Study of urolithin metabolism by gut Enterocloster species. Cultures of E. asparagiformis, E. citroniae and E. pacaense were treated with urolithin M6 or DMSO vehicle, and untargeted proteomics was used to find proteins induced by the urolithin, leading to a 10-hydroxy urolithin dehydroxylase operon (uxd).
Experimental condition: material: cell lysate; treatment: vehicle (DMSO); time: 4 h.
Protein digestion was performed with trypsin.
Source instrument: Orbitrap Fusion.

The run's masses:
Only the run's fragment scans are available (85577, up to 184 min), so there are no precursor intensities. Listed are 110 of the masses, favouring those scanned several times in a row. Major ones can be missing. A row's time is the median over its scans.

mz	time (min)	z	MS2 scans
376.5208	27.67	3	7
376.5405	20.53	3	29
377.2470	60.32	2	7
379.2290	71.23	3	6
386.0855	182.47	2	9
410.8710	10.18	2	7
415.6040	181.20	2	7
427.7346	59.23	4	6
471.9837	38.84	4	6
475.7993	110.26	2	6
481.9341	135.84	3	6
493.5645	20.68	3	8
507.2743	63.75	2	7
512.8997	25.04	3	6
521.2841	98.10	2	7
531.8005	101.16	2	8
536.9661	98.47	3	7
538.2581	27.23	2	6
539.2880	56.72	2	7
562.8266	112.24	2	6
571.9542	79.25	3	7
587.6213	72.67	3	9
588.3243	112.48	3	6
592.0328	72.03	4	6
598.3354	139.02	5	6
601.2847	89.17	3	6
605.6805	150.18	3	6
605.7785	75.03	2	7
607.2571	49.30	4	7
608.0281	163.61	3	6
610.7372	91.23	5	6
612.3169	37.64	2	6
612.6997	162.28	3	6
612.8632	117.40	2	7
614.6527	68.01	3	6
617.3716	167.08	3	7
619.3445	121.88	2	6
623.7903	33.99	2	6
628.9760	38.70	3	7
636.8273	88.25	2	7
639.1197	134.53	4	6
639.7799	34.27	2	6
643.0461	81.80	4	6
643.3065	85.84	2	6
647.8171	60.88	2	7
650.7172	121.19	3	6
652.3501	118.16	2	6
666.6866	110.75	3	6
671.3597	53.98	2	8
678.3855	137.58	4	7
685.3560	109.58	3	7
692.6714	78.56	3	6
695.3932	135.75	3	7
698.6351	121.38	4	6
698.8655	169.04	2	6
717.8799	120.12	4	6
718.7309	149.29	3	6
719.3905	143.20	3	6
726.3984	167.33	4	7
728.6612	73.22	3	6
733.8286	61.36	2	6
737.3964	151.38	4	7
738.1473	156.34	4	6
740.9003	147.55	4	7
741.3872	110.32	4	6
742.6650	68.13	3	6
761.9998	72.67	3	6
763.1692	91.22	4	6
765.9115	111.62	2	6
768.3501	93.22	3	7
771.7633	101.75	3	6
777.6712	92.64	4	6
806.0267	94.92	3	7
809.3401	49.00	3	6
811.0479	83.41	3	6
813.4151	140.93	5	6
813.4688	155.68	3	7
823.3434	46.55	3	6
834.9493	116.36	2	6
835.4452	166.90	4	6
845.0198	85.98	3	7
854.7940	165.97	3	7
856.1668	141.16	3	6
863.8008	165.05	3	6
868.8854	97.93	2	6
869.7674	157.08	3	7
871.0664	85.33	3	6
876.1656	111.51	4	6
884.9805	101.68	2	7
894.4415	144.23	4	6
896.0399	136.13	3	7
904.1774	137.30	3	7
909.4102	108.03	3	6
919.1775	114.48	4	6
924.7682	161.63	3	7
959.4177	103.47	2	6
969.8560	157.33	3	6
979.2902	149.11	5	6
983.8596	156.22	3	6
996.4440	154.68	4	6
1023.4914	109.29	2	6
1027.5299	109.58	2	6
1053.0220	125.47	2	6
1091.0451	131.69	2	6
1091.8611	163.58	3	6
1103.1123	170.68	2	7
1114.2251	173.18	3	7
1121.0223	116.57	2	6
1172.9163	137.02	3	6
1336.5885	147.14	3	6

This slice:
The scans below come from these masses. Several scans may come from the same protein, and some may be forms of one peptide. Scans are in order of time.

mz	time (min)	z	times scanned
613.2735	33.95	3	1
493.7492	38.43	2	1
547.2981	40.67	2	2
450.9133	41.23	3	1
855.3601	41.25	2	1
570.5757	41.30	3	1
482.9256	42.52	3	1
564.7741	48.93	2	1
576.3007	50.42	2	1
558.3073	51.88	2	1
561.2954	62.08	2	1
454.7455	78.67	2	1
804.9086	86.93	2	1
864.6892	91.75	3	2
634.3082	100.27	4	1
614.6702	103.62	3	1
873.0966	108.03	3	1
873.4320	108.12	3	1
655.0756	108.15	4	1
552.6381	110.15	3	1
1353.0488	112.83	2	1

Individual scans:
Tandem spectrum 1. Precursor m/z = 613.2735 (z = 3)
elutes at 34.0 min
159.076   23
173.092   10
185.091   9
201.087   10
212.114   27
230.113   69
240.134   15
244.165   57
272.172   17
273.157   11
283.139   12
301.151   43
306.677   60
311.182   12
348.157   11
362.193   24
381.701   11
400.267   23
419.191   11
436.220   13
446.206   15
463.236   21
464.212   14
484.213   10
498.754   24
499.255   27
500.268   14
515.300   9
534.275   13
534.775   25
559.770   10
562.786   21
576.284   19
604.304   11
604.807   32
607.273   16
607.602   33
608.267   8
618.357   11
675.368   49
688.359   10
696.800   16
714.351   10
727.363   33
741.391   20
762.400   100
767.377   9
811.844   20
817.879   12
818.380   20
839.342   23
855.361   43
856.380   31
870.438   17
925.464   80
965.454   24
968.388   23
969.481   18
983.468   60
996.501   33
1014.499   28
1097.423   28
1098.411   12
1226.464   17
Interpretation: KSTEYDDEEEPDKPR
Estimated probability: 99%
Fragment assignments:
m/z 272.172: y2
m/z 306.677: y5^2+
m/z 362.193: y6-H2O^2+
m/z 400.267: y3
m/z 607.273: precursor-H2O^3+
m/z 607.602: precursor-NH3^3+
m/z 696.800: y11^2+
m/z 741.391: y6
m/z 811.844: y13^2+
m/z 839.342: b7
m/z 855.361: y14^2+
m/z 870.438: y7
m/z 968.388: b8
m/z 1097.423: b9
m/z 1226.464: b10

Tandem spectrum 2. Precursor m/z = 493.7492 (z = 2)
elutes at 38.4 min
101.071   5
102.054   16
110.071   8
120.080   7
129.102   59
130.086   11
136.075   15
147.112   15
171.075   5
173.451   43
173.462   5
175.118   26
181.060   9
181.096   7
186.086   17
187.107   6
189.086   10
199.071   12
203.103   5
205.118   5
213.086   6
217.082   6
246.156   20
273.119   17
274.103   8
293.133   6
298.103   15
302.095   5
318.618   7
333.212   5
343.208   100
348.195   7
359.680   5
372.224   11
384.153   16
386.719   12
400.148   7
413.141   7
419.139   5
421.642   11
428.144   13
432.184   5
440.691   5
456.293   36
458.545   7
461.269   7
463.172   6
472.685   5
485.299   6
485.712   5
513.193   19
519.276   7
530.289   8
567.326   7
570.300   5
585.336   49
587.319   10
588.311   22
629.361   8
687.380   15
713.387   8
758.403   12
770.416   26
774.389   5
Interpretation: ESGQELPAR
Estimated probability: 99%
Fragment assignments:
m/z 101.071: imm Q
m/z 102.054: a1
m/z 175.118: y1
m/z 186.086: GQ internal
m/z 189.086: a2
m/z 199.071: b2-H2O
m/z 217.082: b2
m/z 246.156: y2
m/z 273.119: SGQ internal
m/z 274.103: b3
m/z 343.208: y3
m/z 348.195: y6-H2O^2+
m/z 384.153: b4-H2O
m/z 456.293: y4
m/z 513.193: b5-H2O
m/z 567.326: y5-H2O
m/z 585.336: y5
m/z 713.387: y6
m/z 770.416: y7

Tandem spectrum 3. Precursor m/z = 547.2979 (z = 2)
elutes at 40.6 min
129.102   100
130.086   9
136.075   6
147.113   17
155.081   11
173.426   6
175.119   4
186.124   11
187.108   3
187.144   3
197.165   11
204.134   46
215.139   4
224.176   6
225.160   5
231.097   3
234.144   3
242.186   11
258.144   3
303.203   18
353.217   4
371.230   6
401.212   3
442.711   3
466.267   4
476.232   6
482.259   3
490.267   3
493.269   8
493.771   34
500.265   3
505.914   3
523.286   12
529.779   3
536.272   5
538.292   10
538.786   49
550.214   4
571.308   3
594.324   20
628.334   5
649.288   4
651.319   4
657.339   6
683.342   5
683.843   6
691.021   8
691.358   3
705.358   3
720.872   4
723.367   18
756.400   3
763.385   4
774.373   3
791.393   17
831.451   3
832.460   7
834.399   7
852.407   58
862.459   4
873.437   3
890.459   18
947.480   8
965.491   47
Interpretation: KLEEAGYVGK
Estimated probability: 99%
Fragment assignments:
m/z 129.102: y1-H2O
m/z 130.086: y1-NH3
m/z 136.075: imm Y
m/z 147.113: y1
m/z 186.124: y2-H2O
m/z 187.108: y2-NH3
m/z 204.134: y2
m/z 224.176: b2-H2O
m/z 225.160: b2-NH3
m/z 242.186: b2
m/z 303.203: y3
m/z 353.217: b3-H2O
m/z 371.230: b3
m/z 466.267: y4
m/z 482.259: b4-H2O
m/z 523.286: y5
m/z 538.292: precursor-H2O^2+
m/z 538.786: precursor-NH3^2+
m/z 571.308: b5
m/z 594.324: y6
m/z 628.334: b6
m/z 705.358: y7-H2O
m/z 723.367: y7
m/z 774.373: b7-NH3
m/z 791.393: b7
m/z 834.399: y8-H2O
m/z 852.407: y8
m/z 873.437: b8-NH3
m/z 890.459: b8
m/z 947.480: b9
m/z 965.491: y9

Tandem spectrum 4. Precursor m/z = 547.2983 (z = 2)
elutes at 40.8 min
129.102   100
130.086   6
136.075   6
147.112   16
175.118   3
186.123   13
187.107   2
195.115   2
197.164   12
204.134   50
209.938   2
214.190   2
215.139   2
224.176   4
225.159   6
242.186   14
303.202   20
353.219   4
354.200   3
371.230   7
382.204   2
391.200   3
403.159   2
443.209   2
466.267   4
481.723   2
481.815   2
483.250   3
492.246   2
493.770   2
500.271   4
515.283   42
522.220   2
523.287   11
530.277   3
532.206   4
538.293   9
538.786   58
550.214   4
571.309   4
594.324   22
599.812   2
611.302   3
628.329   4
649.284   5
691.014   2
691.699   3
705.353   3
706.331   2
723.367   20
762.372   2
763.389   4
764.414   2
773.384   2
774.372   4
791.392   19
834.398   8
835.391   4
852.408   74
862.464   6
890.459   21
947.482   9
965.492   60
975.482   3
The same precursor as scan 3 and at about the same time. Recurring here: scan 3's y2, y3, y4, y5, y6, y7, y8 and y9.
Interpretation: KLEEAGYVGK
Estimated probability: 99%
Fragment assignments:
m/z 129.102: y1-H2O
m/z 130.086: y1-NH3
m/z 136.075: imm Y
m/z 147.112: y1
m/z 186.123: y2-H2O
m/z 187.107: y2-NH3
m/z 204.134: y2
m/z 214.190: a2
m/z 224.176: b2-H2O
m/z 225.159: b2-NH3
m/z 242.186: b2
m/z 303.202: y3
m/z 353.219: b3-H2O
m/z 354.200: b3-NH3
m/z 371.230: b3
m/z 391.200: AGYV internal
m/z 466.267: y4
m/z 483.250: y9^2+
m/z 500.271: b4
m/z 523.287: y5
m/z 538.293: precursor-H2O^2+
m/z 538.786: precursor-NH3^2+
m/z 571.309: b5
m/z 594.324: y6
m/z 611.302: b6-NH3
m/z 628.329: b6
m/z 705.353: y7-H2O
m/z 723.367: y7
m/z 773.384: b7-H2O
m/z 774.372: b7-NH3
m/z 791.392: b7
m/z 834.398: y8-H2O
m/z 852.408: y8
m/z 862.464: a8
m/z 890.459: b8
m/z 947.482: b9
m/z 965.492: y9

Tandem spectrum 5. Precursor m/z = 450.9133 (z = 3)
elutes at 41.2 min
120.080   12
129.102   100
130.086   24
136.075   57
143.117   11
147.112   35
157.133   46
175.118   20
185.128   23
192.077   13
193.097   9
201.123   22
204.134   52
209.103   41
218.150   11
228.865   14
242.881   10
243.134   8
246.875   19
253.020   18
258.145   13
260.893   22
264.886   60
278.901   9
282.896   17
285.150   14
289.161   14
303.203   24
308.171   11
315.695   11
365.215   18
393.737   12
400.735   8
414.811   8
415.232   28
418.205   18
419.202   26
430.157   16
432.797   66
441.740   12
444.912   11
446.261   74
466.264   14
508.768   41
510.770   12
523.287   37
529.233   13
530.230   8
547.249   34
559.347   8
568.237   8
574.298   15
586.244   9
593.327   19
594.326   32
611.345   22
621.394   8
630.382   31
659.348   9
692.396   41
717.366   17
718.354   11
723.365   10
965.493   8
Against scan 4, this peptide measures about 257.14 Da heavier. Shared peaks include that scan's y1, y2, y3, y4, y5, y6, y7 and y9.
Interpretation: AK[Carboxymethyl]KLEEAGYVGK
Estimated probability: 65%
Fragment assignments:
m/z 129.102: y1-H2O
m/z 130.086: y1-NH3
m/z 136.075: imm Y
m/z 147.112: y1
m/z 204.134: y2
m/z 258.145: b2
m/z 303.203: y3
m/z 444.912: precursor-H2O^3+
m/z 466.264: y4
m/z 523.287: y5
m/z 574.298: b10^2+
m/z 594.326: y6
m/z 611.345: b5-NH3
m/z 723.365: y7
m/z 965.493: y9

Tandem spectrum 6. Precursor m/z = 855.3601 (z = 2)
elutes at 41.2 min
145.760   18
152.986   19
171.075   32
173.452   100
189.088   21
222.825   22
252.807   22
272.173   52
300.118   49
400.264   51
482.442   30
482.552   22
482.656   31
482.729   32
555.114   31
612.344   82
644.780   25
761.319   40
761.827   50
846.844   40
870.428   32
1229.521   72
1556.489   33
Relative to scan 1, this peptide measures about 128.09 Da lighter. The peaks in common include scan 1's y2, y3 and y7.
Interpretation: STEYDDEEEPDKPR
Estimated probability: 90%
Fragment assignments:
m/z 171.075: b2-H2O
m/z 189.088: b2
m/z 272.173: y2
m/z 300.118: b3-H2O
m/z 400.264: y3
m/z 612.344: y5
m/z 761.319: y12^2+
m/z 761.827: y12^2+ iso1
m/z 846.844: precursor-NH3^2+
m/z 870.428: y7
m/z 1229.521: y10

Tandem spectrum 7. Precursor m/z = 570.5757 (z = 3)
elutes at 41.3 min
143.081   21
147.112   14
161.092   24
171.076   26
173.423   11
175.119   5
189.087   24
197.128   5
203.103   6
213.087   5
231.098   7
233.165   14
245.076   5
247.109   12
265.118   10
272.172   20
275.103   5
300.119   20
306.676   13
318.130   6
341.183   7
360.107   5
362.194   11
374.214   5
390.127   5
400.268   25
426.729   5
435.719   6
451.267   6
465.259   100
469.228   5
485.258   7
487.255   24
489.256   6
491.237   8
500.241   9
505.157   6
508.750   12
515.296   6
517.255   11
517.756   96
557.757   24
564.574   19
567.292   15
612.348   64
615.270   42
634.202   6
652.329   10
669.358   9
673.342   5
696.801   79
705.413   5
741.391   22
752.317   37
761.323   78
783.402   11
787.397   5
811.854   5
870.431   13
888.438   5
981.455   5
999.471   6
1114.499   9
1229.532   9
The same neutral mass as scan 6, at another charge and at about the same time. The peaks in common include that scan's b2, y2, y3, y5, y7, y10 and y12^2+.
Interpretation: STEYDDEEEPDKPR
Estimated probability: 99%
Fragment assignments:
m/z 161.092: a2
m/z 171.076: b2-H2O
m/z 175.119: y1
m/z 189.087: b2
m/z 203.103: TE-CO internal
m/z 213.087: PD internal
m/z 231.098: TE internal
m/z 245.076: DE internal
m/z 272.172: y2
m/z 300.119: b3-H2O
m/z 306.676: y5^2+
m/z 318.130: b3
m/z 341.183: PDK internal
m/z 360.107: DDE internal
m/z 362.194: y6-H2O^2+
m/z 400.268: y3
m/z 435.719: y7^2+
m/z 491.237: y8-H2O^2+
m/z 500.241: y8^2+
m/z 515.296: y4
m/z 557.757: y9^2+
m/z 564.574: precursor-H2O^3+
m/z 612.348: y5
m/z 615.270: y10^2+
m/z 696.801: y11^2+
m/z 741.391: y6
m/z 752.317: y12-H2O^2+
m/z 761.323: y12^2+
m/z 811.854: y13^2+
m/z 870.431: y7
m/z 981.455: y8-H2O
m/z 999.471: y8
m/z 1114.499: y9
m/z 1229.532: y10

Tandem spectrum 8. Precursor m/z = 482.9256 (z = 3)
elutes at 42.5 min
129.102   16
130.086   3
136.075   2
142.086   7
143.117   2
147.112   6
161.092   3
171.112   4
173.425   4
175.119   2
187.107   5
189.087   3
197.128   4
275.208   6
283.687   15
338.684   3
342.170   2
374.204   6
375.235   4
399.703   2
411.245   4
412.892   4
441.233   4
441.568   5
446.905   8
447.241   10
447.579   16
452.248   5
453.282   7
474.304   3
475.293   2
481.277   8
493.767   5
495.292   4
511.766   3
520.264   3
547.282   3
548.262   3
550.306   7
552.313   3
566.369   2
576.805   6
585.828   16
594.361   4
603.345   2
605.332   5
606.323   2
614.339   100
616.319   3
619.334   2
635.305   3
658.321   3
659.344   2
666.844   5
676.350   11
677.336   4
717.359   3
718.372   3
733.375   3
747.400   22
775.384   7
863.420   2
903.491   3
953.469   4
Interpretation: LTKEQQDEVISR as its M+1 isotope
Estimated probability: 90%
Fragment assignments:
m/z 175.119: y1
m/z 197.128: b2-H2O
m/z 375.235: y3
m/z 474.304: y4
m/z 603.345: y5
m/z 616.319: y10^2+
m/z 658.321: y11-NH3^2+
m/z 666.844: y11^2+
m/z 718.372: y6

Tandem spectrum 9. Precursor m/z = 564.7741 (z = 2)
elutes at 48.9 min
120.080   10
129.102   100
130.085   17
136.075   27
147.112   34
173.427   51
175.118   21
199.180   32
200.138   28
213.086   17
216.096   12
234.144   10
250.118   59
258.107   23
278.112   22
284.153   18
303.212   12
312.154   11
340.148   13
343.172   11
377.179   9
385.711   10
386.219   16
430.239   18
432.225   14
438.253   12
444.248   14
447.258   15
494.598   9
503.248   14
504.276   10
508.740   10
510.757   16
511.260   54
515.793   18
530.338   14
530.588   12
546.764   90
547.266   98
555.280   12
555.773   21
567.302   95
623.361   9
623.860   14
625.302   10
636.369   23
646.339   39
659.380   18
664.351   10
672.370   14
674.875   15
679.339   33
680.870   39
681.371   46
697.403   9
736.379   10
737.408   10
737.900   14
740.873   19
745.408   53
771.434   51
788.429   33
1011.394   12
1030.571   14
Interpretation: no peptide assigned

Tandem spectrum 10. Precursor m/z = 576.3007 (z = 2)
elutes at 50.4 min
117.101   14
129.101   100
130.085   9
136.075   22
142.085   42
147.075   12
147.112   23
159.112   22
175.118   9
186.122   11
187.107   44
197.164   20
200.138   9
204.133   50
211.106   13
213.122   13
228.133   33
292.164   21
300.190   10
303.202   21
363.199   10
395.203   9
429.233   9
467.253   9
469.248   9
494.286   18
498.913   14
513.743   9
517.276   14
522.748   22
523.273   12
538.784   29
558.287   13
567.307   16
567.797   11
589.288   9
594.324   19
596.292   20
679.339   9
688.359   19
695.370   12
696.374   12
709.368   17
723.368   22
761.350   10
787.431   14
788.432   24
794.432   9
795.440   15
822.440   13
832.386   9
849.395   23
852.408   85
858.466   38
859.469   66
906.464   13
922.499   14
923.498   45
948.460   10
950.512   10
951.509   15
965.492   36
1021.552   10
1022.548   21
Relative to scan 4, the neutral mass is about 58.00 Da heavier. Recurring here: that scan's y1, y2, y3, y6, y7, y8 and y9. Shifted by that mass: that scan's b2 to 300.190, b3 to 429.233, b7 to 849.395, b8 to 948.460.
Interpretation: K[Carboxymethyl]LEEAGYVGK
Estimated probability: 75%
Fragment assignments:
m/z 129.101: y1-H2O
m/z 130.085: y1-NH3
m/z 136.075: imm Y
m/z 147.112: y1
m/z 159.112: a1
m/z 186.122: y2-H2O
m/z 187.107: y2-NH3
m/z 204.133: y2
m/z 300.190: b2
m/z 303.202: y3
m/z 429.233: b3
m/z 594.324: y6
m/z 723.368: y7
m/z 849.395: b7
m/z 852.408: y8
m/z 948.460: b8
m/z 965.492: y9

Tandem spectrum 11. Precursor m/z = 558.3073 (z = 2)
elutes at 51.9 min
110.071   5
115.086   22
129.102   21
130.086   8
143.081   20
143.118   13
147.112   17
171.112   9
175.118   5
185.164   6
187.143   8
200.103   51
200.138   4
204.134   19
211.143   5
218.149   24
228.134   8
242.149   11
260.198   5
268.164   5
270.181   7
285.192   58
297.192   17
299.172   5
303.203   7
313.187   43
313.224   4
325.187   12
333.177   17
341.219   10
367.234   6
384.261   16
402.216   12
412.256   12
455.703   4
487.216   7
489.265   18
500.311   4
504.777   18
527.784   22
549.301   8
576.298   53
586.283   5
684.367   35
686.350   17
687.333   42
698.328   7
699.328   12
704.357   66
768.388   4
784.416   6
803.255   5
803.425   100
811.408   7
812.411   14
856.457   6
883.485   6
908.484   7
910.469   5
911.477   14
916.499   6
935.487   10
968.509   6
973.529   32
Interpretation: AAGLVQSGVDAK
Estimated probability: 99%
Fragment assignments:
m/z 115.086: a2
m/z 129.102: y1-H2O
m/z 130.086: y1-NH3
m/z 143.081: b2
m/z 143.118: GL-CO internal
m/z 147.112: y1
m/z 171.112: GL internal
m/z 200.103: b3
m/z 200.138: y2-H2O
m/z 218.149: y2
m/z 228.134: VQ internal
m/z 242.149: AGL internal
m/z 270.181: GLV internal
m/z 285.192: a4
m/z 313.187: b4
m/z 333.177: y3
m/z 341.219: LVQ internal
m/z 384.261: a5
m/z 402.216: y8^2+
m/z 412.256: b5
m/z 489.265: y5
m/z 549.301: precursor-H2O^2+
m/z 576.298: y6
m/z 684.367: b8
m/z 686.350: y7-H2O
m/z 687.333: y7-NH3
m/z 704.357: y7
m/z 803.425: y8
m/z 973.529: y10

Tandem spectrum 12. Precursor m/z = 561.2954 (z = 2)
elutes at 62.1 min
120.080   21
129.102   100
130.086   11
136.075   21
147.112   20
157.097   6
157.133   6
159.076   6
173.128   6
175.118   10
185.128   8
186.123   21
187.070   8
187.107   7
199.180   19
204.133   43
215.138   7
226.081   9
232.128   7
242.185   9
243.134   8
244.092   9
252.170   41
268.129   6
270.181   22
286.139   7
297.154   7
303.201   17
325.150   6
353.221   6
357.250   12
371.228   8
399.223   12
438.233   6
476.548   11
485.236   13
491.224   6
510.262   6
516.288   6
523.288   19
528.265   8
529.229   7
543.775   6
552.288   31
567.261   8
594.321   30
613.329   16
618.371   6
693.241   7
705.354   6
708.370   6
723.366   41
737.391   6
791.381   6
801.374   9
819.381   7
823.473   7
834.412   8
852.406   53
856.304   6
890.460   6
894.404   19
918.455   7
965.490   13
Relative to scan 4, the neutral mass is about 27.99 Da heavier. Shared peaks include scan 4's y1, y2, y3, y5, y6, y7, y8 and y9. Moved by the same mass: scan 4's b2 to 270.181, b3 to 399.223, b4 to 528.265, b7 to 819.381, b8 to 918.455.
Interpretation: [Formyl]-KLEEAGYVGK
Estimated probability: 90%
Fragment assignments:
m/z 129.102: a1
m/z 130.086: y1-NH3
m/z 136.075: imm Y
m/z 147.112: y1
m/z 157.097: b1
m/z 186.123: y2-H2O
m/z 187.107: y2-NH3
m/z 204.133: y2
m/z 215.138: LE-CO internal
m/z 242.185: a2
m/z 243.134: LE internal
m/z 252.170: b2-H2O
m/z 270.181: b2
m/z 303.201: y3
m/z 371.228: a3
m/z 399.223: b3
m/z 523.288: y5
m/z 528.265: b4
m/z 552.288: precursor-H2O^2+
m/z 594.321: y6
m/z 705.354: y7-H2O
m/z 723.366: y7
m/z 801.374: b7-H2O
m/z 819.381: b7
m/z 852.406: y8
m/z 890.460: a8
m/z 918.455: b8
m/z 965.490: y9

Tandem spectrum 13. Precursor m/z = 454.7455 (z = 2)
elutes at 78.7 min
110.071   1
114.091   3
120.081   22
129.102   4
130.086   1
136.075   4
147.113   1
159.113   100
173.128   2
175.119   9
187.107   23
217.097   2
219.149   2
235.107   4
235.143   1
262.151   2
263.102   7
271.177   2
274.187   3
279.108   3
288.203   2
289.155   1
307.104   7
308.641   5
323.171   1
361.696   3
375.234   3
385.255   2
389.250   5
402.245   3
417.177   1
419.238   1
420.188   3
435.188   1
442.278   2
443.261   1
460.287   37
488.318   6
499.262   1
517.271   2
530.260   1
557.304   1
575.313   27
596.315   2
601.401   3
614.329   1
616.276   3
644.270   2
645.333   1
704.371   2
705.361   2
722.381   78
Interpretation: SVFDATIR
Estimated probability: 99%
Fragment assignments:
m/z 120.081: imm F
m/z 159.113: a2
m/z 175.119: y1
m/z 187.107: b2
m/z 235.107: FD-CO internal
m/z 263.102: FD internal
m/z 271.177: y2-NH3
m/z 288.203: y2
m/z 361.696: y6^2+
m/z 389.250: y3
m/z 435.188: FDAT internal
m/z 442.278: y4-H2O
m/z 443.261: y4-NH3
m/z 460.287: y4
m/z 557.304: y5-H2O
m/z 575.313: y5
m/z 704.371: y6-H2O
m/z 705.361: y6-NH3
m/z 722.381: y6

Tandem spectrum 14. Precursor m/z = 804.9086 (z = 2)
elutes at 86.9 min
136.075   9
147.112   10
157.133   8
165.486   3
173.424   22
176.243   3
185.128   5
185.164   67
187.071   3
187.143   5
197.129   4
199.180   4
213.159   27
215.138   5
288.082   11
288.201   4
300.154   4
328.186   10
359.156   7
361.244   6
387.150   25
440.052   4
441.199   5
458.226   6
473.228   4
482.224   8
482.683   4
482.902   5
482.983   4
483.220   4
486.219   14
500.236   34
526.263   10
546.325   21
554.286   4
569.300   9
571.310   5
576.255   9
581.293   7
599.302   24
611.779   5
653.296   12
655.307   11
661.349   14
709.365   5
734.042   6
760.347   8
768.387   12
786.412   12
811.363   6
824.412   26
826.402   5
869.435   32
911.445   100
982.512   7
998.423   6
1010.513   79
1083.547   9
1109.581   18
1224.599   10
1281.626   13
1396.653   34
Interpretation: LVDGDVVSYDGQTIK
Estimated probability: 99%
Fragment assignments:
m/z 136.075: imm Y
m/z 147.112: y1
m/z 185.164: a2
m/z 187.143: TI-CO internal
m/z 197.129: TI-H2O internal
m/z 213.159: b2
m/z 215.138: TI internal
m/z 288.082: DGD internal
m/z 328.186: b3
m/z 361.244: y3
m/z 387.150: VDGD internal
m/z 482.224: b5-H2O
m/z 500.236: b5
m/z 546.325: y5
m/z 571.310: a6
m/z 581.293: b6-H2O
m/z 599.302: b6
m/z 661.349: y6
m/z 824.412: y7
m/z 911.445: y8
m/z 1010.513: y9
m/z 1109.581: y10
m/z 1224.599: y11
m/z 1281.626: y12
m/z 1396.653: y13

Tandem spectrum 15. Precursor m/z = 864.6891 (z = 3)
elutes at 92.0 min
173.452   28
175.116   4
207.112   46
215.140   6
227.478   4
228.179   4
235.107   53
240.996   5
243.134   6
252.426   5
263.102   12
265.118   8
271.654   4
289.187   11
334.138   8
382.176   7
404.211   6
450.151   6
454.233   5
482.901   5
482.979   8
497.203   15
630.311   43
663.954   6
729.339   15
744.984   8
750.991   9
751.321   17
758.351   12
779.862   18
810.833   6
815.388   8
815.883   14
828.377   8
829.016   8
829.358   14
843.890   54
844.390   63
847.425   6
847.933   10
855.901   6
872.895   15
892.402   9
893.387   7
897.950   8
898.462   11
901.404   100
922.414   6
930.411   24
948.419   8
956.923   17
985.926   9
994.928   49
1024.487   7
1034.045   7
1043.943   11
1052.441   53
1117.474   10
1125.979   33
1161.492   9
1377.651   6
Interpretation: none found

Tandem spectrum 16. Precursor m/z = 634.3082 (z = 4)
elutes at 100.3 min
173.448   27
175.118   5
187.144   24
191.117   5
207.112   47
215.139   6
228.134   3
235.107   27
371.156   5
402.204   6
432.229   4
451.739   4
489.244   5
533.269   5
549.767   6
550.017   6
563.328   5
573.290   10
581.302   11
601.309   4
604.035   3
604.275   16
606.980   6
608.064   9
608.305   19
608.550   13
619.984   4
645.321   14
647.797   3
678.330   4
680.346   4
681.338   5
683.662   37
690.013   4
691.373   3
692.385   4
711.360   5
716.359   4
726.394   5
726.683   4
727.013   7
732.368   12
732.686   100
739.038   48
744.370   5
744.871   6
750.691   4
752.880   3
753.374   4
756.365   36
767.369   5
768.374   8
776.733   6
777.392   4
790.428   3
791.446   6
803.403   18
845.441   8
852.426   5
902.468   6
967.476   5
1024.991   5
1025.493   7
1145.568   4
Interpretation: unassigned

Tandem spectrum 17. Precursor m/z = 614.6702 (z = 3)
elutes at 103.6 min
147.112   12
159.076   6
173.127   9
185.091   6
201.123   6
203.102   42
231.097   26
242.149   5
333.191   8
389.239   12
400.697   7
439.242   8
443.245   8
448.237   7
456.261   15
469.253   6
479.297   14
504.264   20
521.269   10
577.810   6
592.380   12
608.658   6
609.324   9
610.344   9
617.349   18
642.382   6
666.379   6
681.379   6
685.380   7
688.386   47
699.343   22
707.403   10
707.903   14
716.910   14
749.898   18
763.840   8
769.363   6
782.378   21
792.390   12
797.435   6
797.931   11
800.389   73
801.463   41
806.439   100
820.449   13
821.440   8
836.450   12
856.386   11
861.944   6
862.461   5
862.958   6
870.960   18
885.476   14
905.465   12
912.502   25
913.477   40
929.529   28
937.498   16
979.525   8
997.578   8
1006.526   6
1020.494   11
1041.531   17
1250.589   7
Interpretation: TTARPGDTIQLALDLEK
Estimated probability: 99%
Fragment assignments:
m/z 147.112: y1
m/z 185.091: b2-H2O
m/z 203.102: b2
m/z 242.149: IQ internal
m/z 389.239: y3
m/z 400.697: b8^2+
m/z 448.237: b9-H2O^2+
m/z 456.261: y8-H2O^2+
m/z 504.264: y4
m/z 521.269: b10^2+
m/z 577.810: b11^2+
m/z 617.349: y5
m/z 688.386: y6
m/z 699.343: b7
m/z 782.378: b8-H2O
m/z 800.389: b8
m/z 801.463: y7
m/z 820.449: y15^2+
m/z 862.461: y16-NH3^2+
m/z 862.958: y16-NH3^2+ iso1
m/z 885.476: a9
m/z 912.502: y8-NH3
m/z 913.477: b9
m/z 929.529: y8
m/z 1041.531: b10
Likely co-fragmented peptide: TELERYLTEDLGFKK, 3+, precursor 614.66. Ions: b2 231.097, y4 479.297, y5 592.380, y6 707.403, b6 792.390, y7 836.450, b7 905.465, y8 937.498, b10 1250.589

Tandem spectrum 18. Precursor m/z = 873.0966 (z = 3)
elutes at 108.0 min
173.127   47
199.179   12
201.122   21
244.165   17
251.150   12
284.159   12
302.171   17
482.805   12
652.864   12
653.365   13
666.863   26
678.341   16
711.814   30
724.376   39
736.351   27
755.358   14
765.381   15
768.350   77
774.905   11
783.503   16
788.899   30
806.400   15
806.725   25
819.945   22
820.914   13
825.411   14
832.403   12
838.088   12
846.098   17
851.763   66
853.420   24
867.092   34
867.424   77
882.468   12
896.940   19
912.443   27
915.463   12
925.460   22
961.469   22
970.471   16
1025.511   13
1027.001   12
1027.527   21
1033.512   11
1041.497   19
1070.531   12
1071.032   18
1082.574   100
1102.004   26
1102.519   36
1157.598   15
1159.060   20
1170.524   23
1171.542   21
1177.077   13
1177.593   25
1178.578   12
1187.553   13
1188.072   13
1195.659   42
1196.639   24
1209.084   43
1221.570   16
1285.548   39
Interpretation: TVTLGIRPEDLHDEESFLSM[Oxidation]SPK
Estimated probability: 99%
Fragment assignments:
m/z 173.127: a2
m/z 201.122: b2
m/z 244.165: y2
m/z 251.150: LH internal
m/z 284.159: b3-H2O
m/z 302.171: b3
m/z 666.863: b12^2+
m/z 678.341: y6
m/z 711.814: y12^2+
m/z 724.376: b13^2+
m/z 736.351: y13-CH4SO^2+
m/z 768.350: y13^2+
m/z 788.899: b14^2+
m/z 825.411: y7
m/z 851.763: precursor-CH4SO^3+
m/z 853.420: b15^2+
m/z 867.092: precursor-H2O^3+
m/z 867.424: precursor-NH3^3+
m/z 896.940: b16^2+
m/z 912.443: y8
m/z 961.469: b17-H2O^2+
m/z 970.471: b17^2+
m/z 1027.001: b18^2+
m/z 1041.497: y9
m/z 1070.531: b19^2+
m/z 1071.032: b19^2+ iso1
m/z 1082.574: b10
m/z 1102.004: y19^2+
m/z 1170.524: y10
m/z 1177.077: y21-CH4SO^2+
m/z 1178.578: b21-H2O^2+
m/z 1187.553: b21^2+
m/z 1195.659: b11
m/z 1209.084: y21^2+
m/z 1285.548: y11

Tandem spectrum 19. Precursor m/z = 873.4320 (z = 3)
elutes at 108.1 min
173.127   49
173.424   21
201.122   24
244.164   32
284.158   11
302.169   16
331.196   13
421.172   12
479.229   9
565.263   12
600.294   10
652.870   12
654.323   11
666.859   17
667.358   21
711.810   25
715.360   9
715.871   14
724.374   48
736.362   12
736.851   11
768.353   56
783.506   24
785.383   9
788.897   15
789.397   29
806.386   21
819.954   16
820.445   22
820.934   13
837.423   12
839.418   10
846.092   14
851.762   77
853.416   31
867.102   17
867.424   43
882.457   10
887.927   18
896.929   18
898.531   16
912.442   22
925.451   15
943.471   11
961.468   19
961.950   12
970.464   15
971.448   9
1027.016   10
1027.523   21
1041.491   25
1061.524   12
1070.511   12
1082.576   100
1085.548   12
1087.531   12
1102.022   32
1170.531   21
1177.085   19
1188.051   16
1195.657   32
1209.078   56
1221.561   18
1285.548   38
Interpretation: TVTLGIRPEDLHDEESFLSM[Oxidation]SPK as its M+1 isotope
Estimated probability: 99%
Fragment assignments:
m/z 173.127: a2
m/z 201.122: b2
m/z 244.164: y2
m/z 284.158: b3-H2O
m/z 302.169: b3
m/z 331.196: y3
m/z 565.263: y5
m/z 666.859: b12^2+
m/z 667.358: b12^2+ iso1
m/z 711.810: y12^2+
m/z 715.360: b13-H2O^2+
m/z 715.871: b13-NH3^2+
m/z 724.374: b13^2+
m/z 768.353: y13^2+
m/z 788.897: b14^2+
m/z 789.397: b14^2+ iso1
m/z 806.386: y21^3+
m/z 851.762: precursor-CH4SO^3+
m/z 853.416: b15^2+
m/z 867.102: precursor-H2O^3+
m/z 867.424: precursor-NH3^3+
m/z 887.927: b16-H2O^2+
m/z 896.929: b16^2+
m/z 912.442: y8
m/z 961.468: b17-H2O^2+
m/z 961.950: b17-NH3^2+
m/z 970.464: b17^2+
m/z 1027.016: b18^2+
m/z 1027.523: b18^2+ iso1
m/z 1041.491: y9
m/z 1061.524: b19-H2O^2+
m/z 1070.511: b19^2+
m/z 1082.576: b10
m/z 1102.022: y19^2+
m/z 1170.531: y10
m/z 1177.085: y21-CH4SO^2+
m/z 1195.657: b11
m/z 1209.078: y21^2+
m/z 1221.561: y11-CH4SO
m/z 1285.548: y11

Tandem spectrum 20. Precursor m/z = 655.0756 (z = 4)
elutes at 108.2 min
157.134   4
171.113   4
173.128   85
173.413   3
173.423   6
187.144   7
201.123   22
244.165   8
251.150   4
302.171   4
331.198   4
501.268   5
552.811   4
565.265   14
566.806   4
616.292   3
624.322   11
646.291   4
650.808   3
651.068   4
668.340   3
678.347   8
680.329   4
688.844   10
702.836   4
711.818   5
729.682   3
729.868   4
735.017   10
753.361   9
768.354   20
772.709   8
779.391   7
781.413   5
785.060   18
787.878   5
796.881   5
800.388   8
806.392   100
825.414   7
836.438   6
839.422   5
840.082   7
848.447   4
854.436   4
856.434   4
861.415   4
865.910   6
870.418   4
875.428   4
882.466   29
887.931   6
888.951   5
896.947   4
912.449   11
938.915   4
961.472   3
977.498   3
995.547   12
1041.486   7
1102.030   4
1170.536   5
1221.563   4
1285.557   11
Same neutral mass as scan 18, at another charge and at about the same time. Shared peaks include scan 18's y6, y7, y8, y9, y10, y11, y12^2+ and y13^2+.
Interpretation: TVTLGIRPEDLHDEESFLSM[Oxidation]SPK
Estimated probability: 99%
Fragment assignments:
m/z 171.113: LG internal
m/z 173.128: a2
m/z 201.123: b2
m/z 244.165: y2
m/z 251.150: LH internal
m/z 302.171: b3
m/z 331.198: y3
m/z 501.268: y5-CH4SO
m/z 565.265: y5
m/z 678.347: y6
m/z 711.818: y12^2+
m/z 735.017: y19^3+
m/z 768.354: y13^2+
m/z 772.709: y20^3+
m/z 806.392: y21^3+
m/z 825.414: y7
m/z 839.422: y22^3+
m/z 848.447: y8-CH4SO
m/z 887.931: b16-H2O^2+
m/z 896.947: b16^2+
m/z 912.449: y8
m/z 938.915: y16^2+
m/z 961.472: b17-H2O^2+
m/z 977.498: y9-CH4SO
m/z 1041.486: y9
m/z 1102.030: y19^2+
m/z 1170.536: y10
m/z 1221.563: y11-CH4SO
m/z 1285.557: y11

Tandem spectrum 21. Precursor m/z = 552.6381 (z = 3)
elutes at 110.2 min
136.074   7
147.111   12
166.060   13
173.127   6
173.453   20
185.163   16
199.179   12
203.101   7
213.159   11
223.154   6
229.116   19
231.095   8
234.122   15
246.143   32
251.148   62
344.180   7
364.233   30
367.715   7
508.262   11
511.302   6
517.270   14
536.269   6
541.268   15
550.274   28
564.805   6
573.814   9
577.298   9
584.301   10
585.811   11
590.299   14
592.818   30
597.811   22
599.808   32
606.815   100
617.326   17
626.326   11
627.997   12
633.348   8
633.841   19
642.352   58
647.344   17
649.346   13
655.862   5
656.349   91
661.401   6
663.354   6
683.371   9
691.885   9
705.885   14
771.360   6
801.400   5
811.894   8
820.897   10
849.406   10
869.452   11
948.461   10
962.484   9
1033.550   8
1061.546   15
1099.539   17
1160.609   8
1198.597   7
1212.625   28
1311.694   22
Interpretation: IHIFDKDTELVVLN
Estimated probability: 99%
Fragment assignments:
m/z 185.163: LV-CO internal
m/z 203.101: TE-CO internal
m/z 213.159: LV internal
m/z 223.154: a2
m/z 229.116: y2-NH3
m/z 231.095: TE internal
m/z 246.143: y2
m/z 251.148: b2
m/z 344.180: TEL internal
m/z 364.233: b3
m/z 511.302: b4
m/z 541.268: b9-H2O^2+
m/z 550.274: b9^2+
m/z 597.811: b10-H2O^2+
m/z 606.815: b10^2+
m/z 626.326: b5
m/z 647.344: b11-H2O^2+
m/z 656.349: b11^2+
m/z 705.885: b12^2+
m/z 869.452: b7
m/z 1099.539: b9
m/z 1212.625: b10
m/z 1311.694: b11

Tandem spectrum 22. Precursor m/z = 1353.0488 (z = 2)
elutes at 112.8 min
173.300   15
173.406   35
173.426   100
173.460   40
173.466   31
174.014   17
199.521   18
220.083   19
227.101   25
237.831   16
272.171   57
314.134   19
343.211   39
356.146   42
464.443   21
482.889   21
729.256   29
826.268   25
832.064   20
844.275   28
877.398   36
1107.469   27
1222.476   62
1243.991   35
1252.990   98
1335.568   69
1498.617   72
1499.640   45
Interpretation: LSPEEEEDDYYLDDDFEEEAPR
Estimated probability: 90%
Fragment assignments:
m/z 227.101: PE internal
m/z 272.171: y2
m/z 314.134: SPE internal
m/z 343.211: y3
m/z 356.146: PEE internal
m/z 729.256: PEEEED internal
m/z 877.398: y7
m/z 1107.469: y9
m/z 1222.476: y10
m/z 1243.991: y20-H2O^2+
m/z 1252.990: y20^2+
m/z 1335.568: y11
m/z 1498.617: y12

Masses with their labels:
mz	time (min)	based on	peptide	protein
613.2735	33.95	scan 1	KSTEYDDEEEPDKPR	sepF
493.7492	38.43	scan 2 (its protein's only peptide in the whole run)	ESGQELPAR	Probable nitronate monooxygenase (A0ABV1D1I7) (rests on one peptide)
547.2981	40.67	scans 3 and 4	KLEEAGYVGK	ugpC
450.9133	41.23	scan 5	AK[Carboxymethyl]KLEEAGYVGK (uncertain)	ugpC, if the peptide is right
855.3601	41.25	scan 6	STEYDDEEEPDKPR	sepF
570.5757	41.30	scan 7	STEYDDEEEPDKPR	sepF
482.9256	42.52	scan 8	LTKEQQDEVISR as its M+1 isotope	-
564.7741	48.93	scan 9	not assigned	-
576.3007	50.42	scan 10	K[Carboxymethyl]LEEAGYVGK (uncertain)	ugpC, if the peptide is right
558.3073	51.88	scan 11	AAGLVQSGVDAK	RNA-binding S4 domain-containing protein (A0ABV1D6Q9)
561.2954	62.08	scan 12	[Formyl]-KLEEAGYVGK	ugpC
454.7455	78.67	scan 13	SVFDATIR	ugpC
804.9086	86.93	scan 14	LVDGDVVSYDGQTIK	RNA-binding S4 domain-containing protein (A0ABV1D6Q9)
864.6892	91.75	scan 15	not assigned	-
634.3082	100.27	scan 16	not assigned	-
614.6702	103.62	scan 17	TTARPGDTIQLALDLEK	ugpC
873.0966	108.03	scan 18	TVTLGIRPEDLHDEESFLSM[Oxidation]SPK	ugpC
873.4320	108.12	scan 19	TVTLGIRPEDLHDEESFLSM[Oxidation]SPK as its M+1 isotope	ugpC
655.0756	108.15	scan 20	TVTLGIRPEDLHDEESFLSM[Oxidation]SPK	ugpC
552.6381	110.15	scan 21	IHIFDKDTELVVLN	ugpC
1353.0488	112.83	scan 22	LSPEEEEDDYYLDDDFEEEAPR	sepF

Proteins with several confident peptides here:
- Scans 1, 6, 7 and 22: 3 peptides of Cell division protein SepF (sepF, A0ABV1D8I9, Enterocloster hominis). These scans cover residues 13-34 and 41-55 of its 169 residues.
- Scans 3, 4, 12, 13, 17, 18, 19, 20 and 21: 5 peptides of Sn-glycerol-3-phosphate ABC transporter ATP-binding protein UgpC (ugpC, A0ABV1D996, Enterocloster hominis). These scans cover residues 272-312 and 340-370 of its 370 residues. Scans 5 and 10 may belong here too.
- Scans 11 and 14: 2 peptides of RNA-binding S4 domain-containing protein (WMQ36_09865, A0ABV1D6Q9, Enterocloster hominis). These scans cover residues 19-30 and 52-66 of its 69 residues.